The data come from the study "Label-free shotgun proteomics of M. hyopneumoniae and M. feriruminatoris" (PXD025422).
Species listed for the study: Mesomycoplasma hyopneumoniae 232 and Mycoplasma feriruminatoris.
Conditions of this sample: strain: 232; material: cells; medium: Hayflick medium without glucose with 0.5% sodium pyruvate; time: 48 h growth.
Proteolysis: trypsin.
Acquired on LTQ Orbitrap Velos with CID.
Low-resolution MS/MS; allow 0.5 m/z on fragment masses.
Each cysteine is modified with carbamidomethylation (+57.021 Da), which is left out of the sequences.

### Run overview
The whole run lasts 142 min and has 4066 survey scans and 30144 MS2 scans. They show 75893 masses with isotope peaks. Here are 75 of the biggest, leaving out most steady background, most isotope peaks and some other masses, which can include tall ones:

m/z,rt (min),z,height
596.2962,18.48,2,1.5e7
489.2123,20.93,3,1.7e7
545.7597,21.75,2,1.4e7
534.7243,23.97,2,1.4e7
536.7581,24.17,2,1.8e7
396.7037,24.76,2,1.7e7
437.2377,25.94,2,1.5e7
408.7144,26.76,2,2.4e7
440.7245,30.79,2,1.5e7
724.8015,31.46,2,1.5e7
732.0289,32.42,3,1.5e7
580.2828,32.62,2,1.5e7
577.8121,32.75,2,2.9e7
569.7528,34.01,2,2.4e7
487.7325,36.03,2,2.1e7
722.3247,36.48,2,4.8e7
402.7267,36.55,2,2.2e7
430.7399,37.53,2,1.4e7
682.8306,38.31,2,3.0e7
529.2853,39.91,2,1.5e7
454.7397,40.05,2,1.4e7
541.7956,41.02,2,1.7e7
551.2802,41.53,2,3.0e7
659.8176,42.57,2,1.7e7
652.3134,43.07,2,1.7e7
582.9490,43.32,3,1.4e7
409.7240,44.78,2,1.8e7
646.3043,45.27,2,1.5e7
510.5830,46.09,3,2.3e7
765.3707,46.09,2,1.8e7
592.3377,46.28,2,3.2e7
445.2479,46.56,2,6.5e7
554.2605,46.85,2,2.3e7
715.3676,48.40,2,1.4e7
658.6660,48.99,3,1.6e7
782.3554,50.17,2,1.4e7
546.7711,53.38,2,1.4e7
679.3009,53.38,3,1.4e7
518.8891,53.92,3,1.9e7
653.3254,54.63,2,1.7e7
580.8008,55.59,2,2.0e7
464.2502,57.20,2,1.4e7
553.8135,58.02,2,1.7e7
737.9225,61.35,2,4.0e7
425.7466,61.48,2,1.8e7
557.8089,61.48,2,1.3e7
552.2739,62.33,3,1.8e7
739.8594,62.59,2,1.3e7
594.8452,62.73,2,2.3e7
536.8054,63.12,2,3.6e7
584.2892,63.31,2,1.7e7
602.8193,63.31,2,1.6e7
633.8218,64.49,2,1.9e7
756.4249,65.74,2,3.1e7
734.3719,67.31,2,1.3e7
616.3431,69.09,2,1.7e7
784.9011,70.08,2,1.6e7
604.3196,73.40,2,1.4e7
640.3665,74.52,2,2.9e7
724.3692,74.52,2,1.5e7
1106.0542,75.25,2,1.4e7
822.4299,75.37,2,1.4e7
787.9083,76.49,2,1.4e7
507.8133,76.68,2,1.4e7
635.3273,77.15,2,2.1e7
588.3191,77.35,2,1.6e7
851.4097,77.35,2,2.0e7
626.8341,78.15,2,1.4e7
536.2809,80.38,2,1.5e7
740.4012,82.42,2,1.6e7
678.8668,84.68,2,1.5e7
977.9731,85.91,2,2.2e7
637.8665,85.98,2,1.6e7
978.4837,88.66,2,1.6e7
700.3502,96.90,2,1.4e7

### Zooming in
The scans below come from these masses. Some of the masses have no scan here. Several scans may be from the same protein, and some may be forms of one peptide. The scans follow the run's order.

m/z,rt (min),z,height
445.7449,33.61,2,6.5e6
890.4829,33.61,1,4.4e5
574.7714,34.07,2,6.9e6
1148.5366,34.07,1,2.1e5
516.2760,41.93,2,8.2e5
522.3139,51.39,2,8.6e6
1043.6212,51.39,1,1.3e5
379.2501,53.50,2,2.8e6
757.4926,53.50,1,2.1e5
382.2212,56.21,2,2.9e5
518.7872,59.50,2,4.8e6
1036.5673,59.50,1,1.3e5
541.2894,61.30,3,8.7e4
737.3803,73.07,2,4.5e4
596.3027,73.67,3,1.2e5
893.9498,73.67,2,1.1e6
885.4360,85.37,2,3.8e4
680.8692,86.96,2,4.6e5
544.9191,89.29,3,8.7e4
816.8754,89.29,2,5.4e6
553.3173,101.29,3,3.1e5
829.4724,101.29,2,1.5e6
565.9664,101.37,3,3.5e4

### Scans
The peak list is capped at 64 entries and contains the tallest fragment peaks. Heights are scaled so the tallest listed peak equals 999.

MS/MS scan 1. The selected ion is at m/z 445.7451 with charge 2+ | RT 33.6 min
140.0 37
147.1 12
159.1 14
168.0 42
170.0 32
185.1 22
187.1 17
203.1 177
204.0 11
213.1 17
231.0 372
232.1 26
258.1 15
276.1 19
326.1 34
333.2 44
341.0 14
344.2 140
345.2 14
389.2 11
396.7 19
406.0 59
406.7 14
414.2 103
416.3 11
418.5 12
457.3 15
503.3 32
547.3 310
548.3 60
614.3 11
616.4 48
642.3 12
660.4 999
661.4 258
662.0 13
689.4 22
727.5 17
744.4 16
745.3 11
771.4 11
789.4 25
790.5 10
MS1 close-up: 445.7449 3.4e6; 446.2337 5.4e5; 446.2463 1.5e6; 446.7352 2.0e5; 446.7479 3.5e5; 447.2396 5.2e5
Ion assignments: y3 +GEK 333.2 | y5 +IT 547.3 | y6 +L 660.4 | y7 +E 789.4 | b2 +TE 231.0 | b3 +L 344.2 | b3-H2O 326.1 | a2 203.1 | y5 M+1 548.3 | y6 M+1 661.4 | y7 M+1 790.5
Match: TELITGEK (prob. 99%)

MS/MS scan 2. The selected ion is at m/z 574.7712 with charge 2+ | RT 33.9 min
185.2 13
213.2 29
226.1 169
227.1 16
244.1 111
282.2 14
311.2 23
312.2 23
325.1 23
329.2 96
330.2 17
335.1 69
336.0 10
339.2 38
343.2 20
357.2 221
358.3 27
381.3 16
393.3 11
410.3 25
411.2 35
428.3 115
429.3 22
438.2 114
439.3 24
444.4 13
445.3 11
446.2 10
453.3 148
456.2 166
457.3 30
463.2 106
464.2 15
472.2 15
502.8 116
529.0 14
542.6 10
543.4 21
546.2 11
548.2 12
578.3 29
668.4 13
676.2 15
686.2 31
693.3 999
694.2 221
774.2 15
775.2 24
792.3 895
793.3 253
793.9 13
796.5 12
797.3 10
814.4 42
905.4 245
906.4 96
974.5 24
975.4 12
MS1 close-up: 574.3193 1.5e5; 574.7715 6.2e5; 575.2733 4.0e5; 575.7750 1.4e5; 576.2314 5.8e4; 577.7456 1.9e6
Ion assignments: y2 +CR 335.1 | y3 +Q 463.2 | y4 +D 578.3 | y5 +D 693.3 | y6 +V 792.3 | y7 +I 905.4 | y7^2+ 453.3 | y8^2+ +V 502.8 | b3 +GSV 244.1 | b4 +I 357.2 | b5 +V 456.2 | b7 +DD 686.2 | b8 +Q 814.4 | b9 +C 974.5 | y6-NH3 775.2 | b3-H2O 226.1 | b4-H2O 339.2 | b5-H2O 438.2 | a4 329.2 | a5 428.3 | a6 543.4 | b4 M+1 358.3 | b5-H2O M+1 439.3 | b5 M+1 457.3 | y3 M+1 464.2 | y5 M+1 694.2 | y6 M+1 793.3 | y7 M+1 906.4 | b9 M+1 975.4
Match: GSVIVDDQCR (prob. 99%)

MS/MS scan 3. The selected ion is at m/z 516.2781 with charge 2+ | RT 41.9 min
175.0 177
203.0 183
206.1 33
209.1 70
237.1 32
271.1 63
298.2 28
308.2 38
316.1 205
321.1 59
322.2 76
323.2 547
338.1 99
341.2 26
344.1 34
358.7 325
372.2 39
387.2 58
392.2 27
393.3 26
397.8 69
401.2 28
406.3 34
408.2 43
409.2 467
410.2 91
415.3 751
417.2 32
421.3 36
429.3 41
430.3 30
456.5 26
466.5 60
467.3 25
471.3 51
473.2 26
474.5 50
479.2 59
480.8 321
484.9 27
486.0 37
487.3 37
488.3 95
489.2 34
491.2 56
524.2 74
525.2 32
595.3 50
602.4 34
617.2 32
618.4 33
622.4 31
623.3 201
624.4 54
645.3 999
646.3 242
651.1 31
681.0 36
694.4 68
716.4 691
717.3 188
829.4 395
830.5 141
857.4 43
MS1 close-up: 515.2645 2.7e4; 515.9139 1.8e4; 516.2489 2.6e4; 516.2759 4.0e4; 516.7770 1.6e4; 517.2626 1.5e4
Ion assignments: y2 +YR 338.1 | y3 +A 409.2 | y5 +HV 645.3 | y5^2+ 323.2 | y6 +A 716.4 | y6^2+ 358.7 | y7 +L 829.4 | y7^2+ 415.3 | y8^2+ +M 480.8 | b2 +AM 203.0 | b3 +L 316.1 | b4 +A 387.2 | b5 +H 524.2 | b6 +V 623.3 | b7 +A 694.4 | b8 +Y 857.4 | y2-NH3 321.1 | y3-NH3 392.2 | y4-NH3 491.2 | b3-H2O 298.2 | a6 595.3 | y1 or a2 175.0 | y3 M+1 410.2 | b5 M+1 525.2 | b6 M+1 624.4 | y5 M+1 646.3 | y6 M+1 717.3 | y7 M+1 830.5
Match: AMLAHVAYR (prob. 99%)

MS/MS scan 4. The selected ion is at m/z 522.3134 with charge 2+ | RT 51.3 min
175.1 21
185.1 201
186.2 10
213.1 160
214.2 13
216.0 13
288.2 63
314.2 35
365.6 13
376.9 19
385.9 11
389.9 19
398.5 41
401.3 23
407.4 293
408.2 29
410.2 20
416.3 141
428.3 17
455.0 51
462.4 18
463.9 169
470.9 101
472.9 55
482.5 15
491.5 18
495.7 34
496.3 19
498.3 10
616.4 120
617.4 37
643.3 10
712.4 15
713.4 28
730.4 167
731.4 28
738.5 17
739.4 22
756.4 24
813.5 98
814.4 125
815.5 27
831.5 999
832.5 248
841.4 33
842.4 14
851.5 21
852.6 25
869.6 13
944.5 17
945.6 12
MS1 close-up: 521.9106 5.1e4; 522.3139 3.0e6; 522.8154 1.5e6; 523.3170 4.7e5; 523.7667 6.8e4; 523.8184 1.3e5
Ion assignments: y1 +R 175.1 | y2 +L 288.2 | y3 +I 401.3 | y5 +TN 616.4 | y6 +N 730.4 | y7 +T 831.5 | y7^2+ 416.3 | y8^2+ +I 472.9 | b2 +VI 213.1 | b3 +T 314.2 | b6 +NTN 643.3 | b7 +I 756.4 | y6-NH3 713.4 | y7-H2O 813.5 | y7-NH3 814.4 | y7-H2O^2+ 407.4 | y8-H2O^2+ 463.9 | b7-NH3 739.4 | b8-H2O 851.5 | b8-NH3 852.6 | a2 185.1 | a8 841.4 | y5 M+1 617.4 | y6 M+1 731.4 | y7-NH3 M+1 815.5 | y7 M+1 832.5
Match: VITNTNILR (prob. 99%)

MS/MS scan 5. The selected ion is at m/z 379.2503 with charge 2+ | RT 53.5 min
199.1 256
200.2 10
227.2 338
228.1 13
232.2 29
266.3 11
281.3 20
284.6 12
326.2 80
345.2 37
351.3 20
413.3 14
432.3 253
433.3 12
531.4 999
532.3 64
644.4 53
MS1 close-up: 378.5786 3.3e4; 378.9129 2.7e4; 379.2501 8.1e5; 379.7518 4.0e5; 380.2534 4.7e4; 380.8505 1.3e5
Ion assignments: y2 +GR 232.2 | y3 +I 345.2 | y4 +S 432.3 | y5 +V 531.4 | y6 +L 644.4 | b2 +IL 227.2 | b3 +V 326.2 | b4 +S 413.3 | a2 199.1 | y4 M+1 433.3 | y5 M+1 532.3
Match: ILVSIGR (prob. 99%)

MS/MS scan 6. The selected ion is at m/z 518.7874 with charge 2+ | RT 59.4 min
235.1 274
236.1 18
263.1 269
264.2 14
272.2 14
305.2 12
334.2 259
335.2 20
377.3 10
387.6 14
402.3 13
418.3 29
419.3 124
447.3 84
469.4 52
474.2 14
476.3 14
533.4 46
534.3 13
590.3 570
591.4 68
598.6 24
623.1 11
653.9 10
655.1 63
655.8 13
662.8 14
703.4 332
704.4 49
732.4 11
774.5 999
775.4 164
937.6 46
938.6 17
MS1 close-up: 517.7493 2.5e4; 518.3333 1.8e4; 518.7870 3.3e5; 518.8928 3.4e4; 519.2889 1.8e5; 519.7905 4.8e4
Ion assignments: y3 +SAK 305.2 | y4 +L 418.3 | y5 +D 533.4 | y6 +G 590.3 | y7 +I 703.4 | y8 +A 774.5 | y9 +Y 937.6 | y9^2+ 469.4 | b2 +VY 263.1 | b3 +A 334.2 | b4 +I 447.3 | b7 +GDL 732.4 | a2 235.1 | a4 419.3 | y5 M+1 534.3 | y8 M+1 775.4 | y9 M+1 938.6
Match: VYAIGDLSAK (prob. 99%)

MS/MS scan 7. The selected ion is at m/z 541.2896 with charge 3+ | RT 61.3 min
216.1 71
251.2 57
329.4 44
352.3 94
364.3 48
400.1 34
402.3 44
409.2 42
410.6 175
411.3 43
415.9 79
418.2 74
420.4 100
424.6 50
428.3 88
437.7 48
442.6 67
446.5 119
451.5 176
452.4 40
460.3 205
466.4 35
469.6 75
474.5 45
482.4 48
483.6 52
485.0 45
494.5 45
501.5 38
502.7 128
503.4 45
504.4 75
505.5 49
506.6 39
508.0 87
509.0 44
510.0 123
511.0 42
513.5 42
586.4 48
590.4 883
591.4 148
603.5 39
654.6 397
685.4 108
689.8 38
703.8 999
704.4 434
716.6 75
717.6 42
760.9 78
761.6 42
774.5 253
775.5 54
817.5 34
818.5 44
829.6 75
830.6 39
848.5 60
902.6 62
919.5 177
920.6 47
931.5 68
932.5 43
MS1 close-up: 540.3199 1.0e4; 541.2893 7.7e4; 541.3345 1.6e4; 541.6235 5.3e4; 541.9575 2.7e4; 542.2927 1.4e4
Against scan 6, the neutral mass is about 585.29 Da heavier. The peaks in common include that scan's y4, y6 and y8. Shifted by that mass: scan 6's b2 to 848.5 (b7 here), b3 to 919.5 (b8 here).
Ion assignments: y4 418.2 | y6 +GD 590.4 | y7^2+ +I 352.3 | y8 +A 774.5 | y12^2+ 654.6 | y13^2+ +V 703.8 | y14^2+ +N 760.9 | b2 +TN 216.1 | b5 +VDR 586.4 | b6 +V 685.4 | b7 +Y 848.5 | b8 +A 919.5 | y10-H2O^2+ 510.0 | b8-H2O^2+ 451.5 | b8^2+ or y9-H2O^2+ 460.3 | b9-H2O^2+ or y14^3+ 508.0 | y6 M+1 591.4 | y8 M+1 775.5 | b8 M+1 920.6
Match: TNVDRVYAIGDLSAK (prob. 99%)

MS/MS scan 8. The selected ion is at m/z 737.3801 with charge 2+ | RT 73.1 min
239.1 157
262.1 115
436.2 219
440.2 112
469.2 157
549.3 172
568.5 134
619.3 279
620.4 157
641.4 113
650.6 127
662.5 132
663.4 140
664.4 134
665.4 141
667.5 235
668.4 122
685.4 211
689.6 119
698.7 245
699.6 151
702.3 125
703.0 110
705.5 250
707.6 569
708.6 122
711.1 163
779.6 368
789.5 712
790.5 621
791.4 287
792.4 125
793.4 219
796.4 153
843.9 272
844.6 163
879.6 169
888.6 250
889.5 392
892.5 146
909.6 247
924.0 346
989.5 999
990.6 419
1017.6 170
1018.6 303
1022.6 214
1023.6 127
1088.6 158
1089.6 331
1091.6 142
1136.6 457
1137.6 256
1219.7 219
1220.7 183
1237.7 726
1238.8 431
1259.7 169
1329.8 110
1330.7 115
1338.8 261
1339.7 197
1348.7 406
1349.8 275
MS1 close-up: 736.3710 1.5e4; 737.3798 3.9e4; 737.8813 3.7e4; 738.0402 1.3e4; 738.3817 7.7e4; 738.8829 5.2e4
Ion assignments: y2 +SR 262.1 | y5 +ELD 619.3 | y7 +GI 789.5 | y8 +V 888.6 | y9 +E 1017.6 | y10 +A 1088.6 | b7 685.4 | b5-NH3 440.2 | b7-H2O 667.5
Match: SQGLAEVGIELDSR (prob. 85%)

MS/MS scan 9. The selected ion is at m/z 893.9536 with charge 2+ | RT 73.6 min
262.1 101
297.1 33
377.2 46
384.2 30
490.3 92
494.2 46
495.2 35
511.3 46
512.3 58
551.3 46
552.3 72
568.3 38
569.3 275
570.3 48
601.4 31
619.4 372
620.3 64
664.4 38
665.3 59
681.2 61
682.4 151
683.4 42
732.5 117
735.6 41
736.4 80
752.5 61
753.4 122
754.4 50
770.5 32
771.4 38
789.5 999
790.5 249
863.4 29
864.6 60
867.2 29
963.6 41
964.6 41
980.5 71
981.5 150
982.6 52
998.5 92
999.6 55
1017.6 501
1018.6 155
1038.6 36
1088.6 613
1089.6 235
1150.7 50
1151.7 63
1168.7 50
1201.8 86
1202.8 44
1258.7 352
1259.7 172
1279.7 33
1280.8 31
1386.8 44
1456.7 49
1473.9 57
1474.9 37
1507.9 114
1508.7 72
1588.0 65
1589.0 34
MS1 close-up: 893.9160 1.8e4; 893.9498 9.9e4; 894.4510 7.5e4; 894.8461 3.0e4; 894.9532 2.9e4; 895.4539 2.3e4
Compared with scan 8, this peptide measures about 313.15 Da heavier. Recurring here: scan 8's y2, y5, y7, y9 and y10. Moved by the same mass: scan 8's b7 to 998.5 (b10 here), y8 to 1201.8 (y11 here).
Ion assignments: y2 +SR 262.1 | y3 +D 377.2 | y4 +L 490.3 | y5 +E 619.4 | y6 +I 732.5 | y7 +G 789.5 | y9 +EV 1017.6 | y10 +A 1088.6 | y11 +L 1201.8 | y12 +G 1258.7 | y13 +Q 1386.8 | y14 +S 1473.9 | b8 770.5 | b10 +EV 998.5 | b12 +GI 1168.7 | y7-H2O 771.4 | b3-NH3 297.1 | b4-NH3 384.2 | b5-H2O 511.3 | b5-NH3 512.3 | b6-H2O 568.3 | b6-NH3 569.3 | b7-NH3 682.4 | b8-H2O 752.5 | b8-NH3 753.4 | b10-H2O 980.5 | b10-NH3 981.5 | b11-NH3 1038.6 | b12-H2O 1150.7 | b12-NH3 1151.7 | b13-H2O 1279.7 | b15-H2O 1507.9 | b6-NH3 M+1 570.3 | y5 M+1 620.3 | b7-NH3 M+1 683.4 | b8-NH3 M+1 754.4 | y7 M+1 790.5 | b10-NH3 M+1 982.6 | y9 M+1 1018.6 | y10 M+1 1089.6 | y11 M+1 1202.8 | y12 M+1 1259.7 | y14 M+1 1474.9
Match: QANSQGLAEVGIELDSR (prob. 99%)

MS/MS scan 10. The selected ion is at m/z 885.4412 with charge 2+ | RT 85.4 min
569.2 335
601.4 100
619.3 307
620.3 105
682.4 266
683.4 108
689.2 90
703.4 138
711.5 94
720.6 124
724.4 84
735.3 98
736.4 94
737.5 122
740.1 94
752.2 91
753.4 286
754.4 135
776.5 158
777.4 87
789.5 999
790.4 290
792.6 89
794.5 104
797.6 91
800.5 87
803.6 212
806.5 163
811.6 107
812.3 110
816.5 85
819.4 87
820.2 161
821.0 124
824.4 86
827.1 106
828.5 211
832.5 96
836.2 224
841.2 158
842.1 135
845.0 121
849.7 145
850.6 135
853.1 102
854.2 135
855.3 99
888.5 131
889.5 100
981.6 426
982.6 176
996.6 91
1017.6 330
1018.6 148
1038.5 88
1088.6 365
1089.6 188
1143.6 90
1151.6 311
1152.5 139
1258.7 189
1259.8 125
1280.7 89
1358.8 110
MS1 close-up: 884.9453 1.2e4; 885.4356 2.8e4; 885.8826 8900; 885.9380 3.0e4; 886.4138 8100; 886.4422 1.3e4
Against scan 9, this peptide measures about 17.02 Da lighter. The peaks in common include scan 9's y5, y7, y9, y10 and y12. Shifted by that mass: scan 9's b8 to 753.4, b10 to 981.6, b12 to 1151.6.
Ion assignments: y5 619.3 | y7 +GI 789.5 | y8 +V 888.5 | y9 +E 1017.6 | y10 +A 1088.6 | y12 +GL 1258.7 | y14^2+ +SQ 737.5 | y15^2+ +N 794.5 | b6 569.2 | b7 +L 682.4 | b8 +A 753.4 | b10 +EV 981.6 | b11 +G 1038.5 | b12 +I 1151.6 | b13 +E 1280.7 | y5-H2O or y11^2+ 601.4 | y5 M+1 620.3 | b7 M+1 683.4 | b8 M+1 754.4 | y7 M+1 790.4 | b10 M+1 982.6 | y9 M+1 1018.6 | y10 M+1 1089.6 | b12 M+1 1152.5 | y12 M+1 1259.8
Match: [Gln->pyro-Glu]-QANSQGLAEVGIELDSR (prob. 99%)

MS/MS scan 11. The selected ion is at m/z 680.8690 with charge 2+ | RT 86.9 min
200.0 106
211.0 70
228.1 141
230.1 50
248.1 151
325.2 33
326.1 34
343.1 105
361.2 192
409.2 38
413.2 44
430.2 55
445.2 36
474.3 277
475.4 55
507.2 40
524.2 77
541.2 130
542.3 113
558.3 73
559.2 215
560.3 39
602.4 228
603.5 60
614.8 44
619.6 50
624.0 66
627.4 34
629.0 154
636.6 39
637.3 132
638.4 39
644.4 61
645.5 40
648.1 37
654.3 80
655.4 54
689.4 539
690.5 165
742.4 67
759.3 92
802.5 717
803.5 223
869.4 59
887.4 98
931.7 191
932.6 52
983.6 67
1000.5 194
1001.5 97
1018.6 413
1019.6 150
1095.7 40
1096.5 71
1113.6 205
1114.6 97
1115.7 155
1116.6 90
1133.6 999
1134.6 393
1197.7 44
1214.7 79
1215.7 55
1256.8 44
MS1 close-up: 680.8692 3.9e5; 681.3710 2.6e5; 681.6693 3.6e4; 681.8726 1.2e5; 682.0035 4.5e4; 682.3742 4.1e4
Ion assignments: y2 +TK 248.1 | y3 +I 361.2 | y4 +I 474.3 | y5 +Q 602.4 | y6 +S 689.4 | y7 +I 802.5 | y8 +E 931.7 | y9 +S 1018.6 | y10 +D 1133.6 | y11^2+ +L 624.0 | b2 +NL 228.1 | b3 +D 343.1 | b4 +S 430.2 | b5 +E 559.2 | b7 +IS 759.3 | b8 +Q 887.4 | b9 +I 1000.5 | b10 +I 1113.6 | b11 +T 1214.7 | y2-H2O 230.1 | y10-H2O^2+ 558.3 | y11-H2O^2+ 614.8 | b2-NH3 211.0 | b3-H2O 325.2 | b3-NH3 326.1 | b4-NH3 413.2 | b5-H2O 541.2 | b6-H2O 654.3 | b7-NH3 742.4 | b8-H2O 869.4 | b9-NH3 983.6 | b10-H2O 1095.7 | b10-NH3 1096.5 | b11-NH3 1197.7 | a2 200.0 | y4 M+1 475.4 | b5 M+1 560.3 | y5 M+1 603.5 | y6 M+1 690.5 | y7 M+1 803.5 | y8 M+1 932.6 | y9 M+1 1019.6 | b10 M+1 1114.6 | y10 M+1 1134.6 | b11 M+1 1215.7
Match: NLDSEISQIITK (prob. 99%)

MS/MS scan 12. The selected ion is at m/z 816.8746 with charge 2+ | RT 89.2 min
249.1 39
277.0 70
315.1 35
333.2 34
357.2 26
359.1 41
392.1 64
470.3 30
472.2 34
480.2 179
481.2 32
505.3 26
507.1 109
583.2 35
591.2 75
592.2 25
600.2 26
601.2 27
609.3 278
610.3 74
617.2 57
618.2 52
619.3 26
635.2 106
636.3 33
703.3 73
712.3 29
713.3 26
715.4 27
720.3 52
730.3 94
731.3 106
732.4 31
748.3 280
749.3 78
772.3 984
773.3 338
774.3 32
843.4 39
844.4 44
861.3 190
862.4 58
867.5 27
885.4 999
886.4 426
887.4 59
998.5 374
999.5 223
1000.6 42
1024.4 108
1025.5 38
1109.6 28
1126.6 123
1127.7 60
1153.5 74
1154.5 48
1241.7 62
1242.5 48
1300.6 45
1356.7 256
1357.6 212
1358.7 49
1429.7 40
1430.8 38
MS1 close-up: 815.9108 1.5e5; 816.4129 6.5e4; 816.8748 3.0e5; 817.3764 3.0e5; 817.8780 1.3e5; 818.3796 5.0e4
Ion assignments: y3 +EGK 333.2 | y4 +F 480.2 | y5 +E 609.3 | y6 +Y 772.3 | y7 +I 885.4 | y8 +I 998.5 | y9 +Q 1126.6 | y10 +D 1241.7 | y11 +D 1356.7 | b2 +FE 277.0 | b3 +D 392.1 | b4 +D 507.1 | b5 +Q 635.2 | b6 +I 748.3 | b7 +I 861.3 | b8 +Y 1024.4 | b9 +E 1153.5 | b10 +F 1300.6 | b11 +E 1429.7 | y3-H2O 315.1 | y5-H2O 591.2 | y9-NH3 1109.6 | b5-H2O 617.2 | b6-H2O 730.3 | b6-NH3 731.3 | b7-H2O 843.4 | b7-NH3 844.4 | a2 249.1 | a6 720.3 | y4 M+1 481.2 | y5 M+1 610.3 | b5 M+1 636.3 | b6-NH3 M+1 732.4 | b6 M+1 749.3 | y6 M+1 773.3 | b7 M+1 862.4 | y7 M+1 886.4 | y8 M+1 999.5 | b8 M+1 1025.5 | y9 M+1 1127.7 | b9 M+1 1154.5 | y10 M+1 1242.5 | y11 M+1 1357.6 | b11 M+1 1430.8
Match: FEDDQIIYEFEGK (prob. 99%)

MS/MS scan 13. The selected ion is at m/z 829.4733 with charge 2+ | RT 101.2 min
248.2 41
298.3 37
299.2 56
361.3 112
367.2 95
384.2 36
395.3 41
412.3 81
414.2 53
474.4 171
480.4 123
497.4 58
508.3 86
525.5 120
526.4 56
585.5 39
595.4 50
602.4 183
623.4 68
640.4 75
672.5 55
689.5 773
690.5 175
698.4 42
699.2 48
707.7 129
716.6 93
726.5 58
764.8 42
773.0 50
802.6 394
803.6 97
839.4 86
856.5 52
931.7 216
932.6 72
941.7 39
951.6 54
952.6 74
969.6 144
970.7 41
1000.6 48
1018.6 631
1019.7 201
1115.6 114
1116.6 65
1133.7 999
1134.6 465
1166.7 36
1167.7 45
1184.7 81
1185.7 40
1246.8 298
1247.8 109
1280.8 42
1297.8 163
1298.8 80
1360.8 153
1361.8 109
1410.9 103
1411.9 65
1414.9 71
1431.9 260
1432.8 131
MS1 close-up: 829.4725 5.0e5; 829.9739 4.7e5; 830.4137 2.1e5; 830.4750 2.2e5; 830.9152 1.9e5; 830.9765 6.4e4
Against scan 11, the neutral mass is about 297.21 Da heavier. The peaks in common include scan 11's y3, y4, y5, y6, y7, y8, y9 and y10. Shifted by that mass: that scan's b2 to 525.5 (b5 here), b3 to 640.4 (b6 here), b5 to 856.5 (b8 here), b8 to 1184.7 (b11 here), b9 to 1297.8 (b12 here).
Ion assignments: y2 +TK 248.2 | y3 +I 361.3 | y4 +I 474.4 | y5 +Q 602.4 | y6 +S 689.5 | y7 +I 802.6 | y8 +E 931.7 | y9 +S 1018.6 | y10 +D 1133.7 | y11 +L 1246.8 | y12 +N 1360.8 | y13 +A 1431.9 | y13^2+ 716.6 | y14^2+ +L 773.0 | b3 +LLA 298.3 | b4 +N 412.3 | b5 +L 525.5 | b6 +D 640.4 | b8 +SE 856.5 | b9 +I 969.6 | b11 +SQ 1184.7 | b12 +I 1297.8 | b13 +I 1410.9 | y5-NH3 585.5 | y6-NH3 672.5 | y9-H2O 1000.6 | y10-H2O 1115.6 | y13-NH3 1414.9 | y13-H2O^2+ 707.7 | b4-NH3 395.3 | b5-NH3 508.3 | b6-NH3 623.4 | b8-NH3 839.4 | b9-H2O 951.6 | b9-NH3 952.6 | b11-H2O 1166.7 | b11-NH3 1167.7 | b12-NH3 1280.8 | a5 497.4 | a9 941.7 | b5 M+1 526.4 | y6 M+1 690.5 | y7 M+1 803.6 | y8 M+1 932.6 | b9 M+1 970.7 | y9 M+1 1019.7 | y10 M+1 1134.6 | b11 M+1 1185.7 | y11 M+1 1247.8 | b12 M+1 1298.8 | y12 M+1 1361.8 | b13 M+1 1411.9 | y13 M+1 1432.8
Match: LLANLDSEISQIITK (prob. 99%)

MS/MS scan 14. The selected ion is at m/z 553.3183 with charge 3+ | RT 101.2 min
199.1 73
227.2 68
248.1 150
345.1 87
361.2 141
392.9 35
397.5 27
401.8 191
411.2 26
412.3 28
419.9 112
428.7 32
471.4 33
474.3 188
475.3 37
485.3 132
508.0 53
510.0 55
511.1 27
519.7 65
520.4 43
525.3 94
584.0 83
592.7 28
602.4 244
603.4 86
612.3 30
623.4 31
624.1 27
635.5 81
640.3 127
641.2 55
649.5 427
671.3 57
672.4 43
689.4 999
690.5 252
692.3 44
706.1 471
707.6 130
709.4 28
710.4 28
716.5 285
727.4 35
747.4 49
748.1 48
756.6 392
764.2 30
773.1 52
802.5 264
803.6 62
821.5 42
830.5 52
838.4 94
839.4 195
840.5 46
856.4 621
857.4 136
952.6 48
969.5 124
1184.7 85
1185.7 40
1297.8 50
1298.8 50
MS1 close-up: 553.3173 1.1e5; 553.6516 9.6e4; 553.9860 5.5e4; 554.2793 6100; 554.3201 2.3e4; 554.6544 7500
Same neutral mass as scan 13, in a different charge state and at about the same time. The peaks in common include scan 13's y2, y3, y4, y5, y6, y7, y13^2+ and y14^2+.
Ion assignments: y2 +TK 248.1 | y3 +I 361.2 | y4 +I 474.3 | y5 +Q 602.4 | y6 +S 689.4 | y6^2+ 345.1 | y7 +I 802.5 | y7^2+ 401.8 | y9^2+ +SE 510.0 | y13^2+ 716.5 | y14^2+ +L 773.1 | b2 +LL 227.2 | b4 +AN 412.3 | b5 +L 525.3 | b6 +D 640.3 | b7 +S 727.4 | b8 +E 856.4 | b8^2+ 428.7 | b9 +I 969.5 | b9^2+ 485.3 | b11 +SQ 1184.7 | b11^2+ 592.7 | b12 +I 1297.8 | b12^2+ 649.5 | b13^2+ +I 706.1 | b14^2+ +T 756.6 | y13-H2O^2+ 707.6 | b6-NH3 623.4 | b7-H2O 709.4 | b8-H2O 838.4 | b8-NH3 839.4 | b8-H2O^2+ 419.9 | b10-H2O^2+ 519.7 | b11-H2O^2+ 584.0 | b14-H2O^2+ 747.4 | a2 199.1 | a6 612.3 | y4 M+1 475.3 | y5 M+1 603.4 | b6 M+1 641.2 | y6 M+1 690.5 | y7 M+1 803.6 | b8-NH3 M+1 840.5 | b8 M+1 857.4 | b11 M+1 1185.7 | b12 M+1 1298.8
Match: LLANLDSEISQIITK (prob. 99%)

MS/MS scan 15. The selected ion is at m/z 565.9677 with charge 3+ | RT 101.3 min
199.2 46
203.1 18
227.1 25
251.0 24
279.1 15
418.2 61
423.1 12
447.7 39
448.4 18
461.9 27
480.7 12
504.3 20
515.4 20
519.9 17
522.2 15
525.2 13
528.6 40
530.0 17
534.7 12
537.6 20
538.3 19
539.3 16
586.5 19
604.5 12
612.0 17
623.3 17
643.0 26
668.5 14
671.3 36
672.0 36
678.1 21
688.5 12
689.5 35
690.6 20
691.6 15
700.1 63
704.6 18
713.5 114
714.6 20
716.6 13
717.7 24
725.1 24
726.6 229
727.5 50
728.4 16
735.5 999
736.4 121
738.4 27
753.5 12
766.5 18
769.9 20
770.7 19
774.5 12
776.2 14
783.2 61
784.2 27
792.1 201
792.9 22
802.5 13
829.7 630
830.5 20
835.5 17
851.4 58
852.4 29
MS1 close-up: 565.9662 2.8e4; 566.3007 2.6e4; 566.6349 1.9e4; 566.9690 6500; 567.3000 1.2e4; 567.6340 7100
Against scan 14, the neutral mass is about 37.95 Da heavier. The peaks in common include that scan's b2 and y6. Moved by the same mass, divided by the ion's charge: scan 14's b8^2+ to 447.7, b9^2+ to 504.3, b13^2+ to 725.1, y13^2+ to 735.5, y14^2+ to 792.1.
Ion assignments: y6 689.5 | y11^2+ 643.0 | y12^2+ +N 700.1 | y13^2+ +A 735.5 | y14^2+ +L 792.1 | b2 +LL 227.1 | b8^2+ 447.7 | b9^2+ +I 504.3 | b13^2+ 725.1 | y13-H2O^2+ 726.6 | a2 199.2 | y6 M+1 690.6
Match: LLANLDSEISQIITK with a calcium ion in place of two protons (+37.947 Da); the site is not settled (prob. 90%)

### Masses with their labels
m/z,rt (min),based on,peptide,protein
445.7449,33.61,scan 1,TELITGEK,pdhD
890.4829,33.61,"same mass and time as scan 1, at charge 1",TELITGEK,pdhD
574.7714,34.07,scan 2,GSVIVDDQCR,pdhD
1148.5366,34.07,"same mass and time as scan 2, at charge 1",GSVIVDDQCR,pdhD
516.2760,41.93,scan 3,AMLAHVAYR,pdhD
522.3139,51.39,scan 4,VITNTNILR,pdhD
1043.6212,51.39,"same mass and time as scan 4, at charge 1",VITNTNILR,pdhD
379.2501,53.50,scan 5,ILVSIGR,pdhD
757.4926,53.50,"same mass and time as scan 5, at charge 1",ILVSIGR,pdhD
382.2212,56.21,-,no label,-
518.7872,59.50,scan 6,VYAIGDLSAK,pdhD
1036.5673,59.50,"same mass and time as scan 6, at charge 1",VYAIGDLSAK,pdhD
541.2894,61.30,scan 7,TNVDRVYAIGDLSAK,pdhD
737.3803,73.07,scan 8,SQGLAEVGIELDSR,pdhD
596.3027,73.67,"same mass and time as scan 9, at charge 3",QANSQGLAEVGIELDSR,pdhD
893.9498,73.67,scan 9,QANSQGLAEVGIELDSR,pdhD
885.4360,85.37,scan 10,[Gln->pyro-Glu]-QANSQGLAEVGIELDSR,pdhD
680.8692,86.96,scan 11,NLDSEISQIITK,pdhD
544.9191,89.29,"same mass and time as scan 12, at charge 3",FEDDQIIYEFEGK,pdhD
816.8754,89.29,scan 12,FEDDQIIYEFEGK,pdhD
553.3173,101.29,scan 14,LLANLDSEISQIITK,pdhD
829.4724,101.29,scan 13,LLANLDSEISQIITK,pdhD
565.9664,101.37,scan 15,LLANLDSEISQIITK with a calcium ion in place of two protons (+37.947 Da) (unlocalised),pdhD

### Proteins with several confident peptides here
- Scans 1, 2, 3, 4, 5, 6, 7, 8, 9, 10, 11, 12, 13, 14 and 15: 12 peptides of Dihydrolipoyl dehydrogenase (pdhD, Q600F1, Mesomycoplasma hyopneumoniae). These scans cover residues 364-378 and 387-474 of its 615 residues.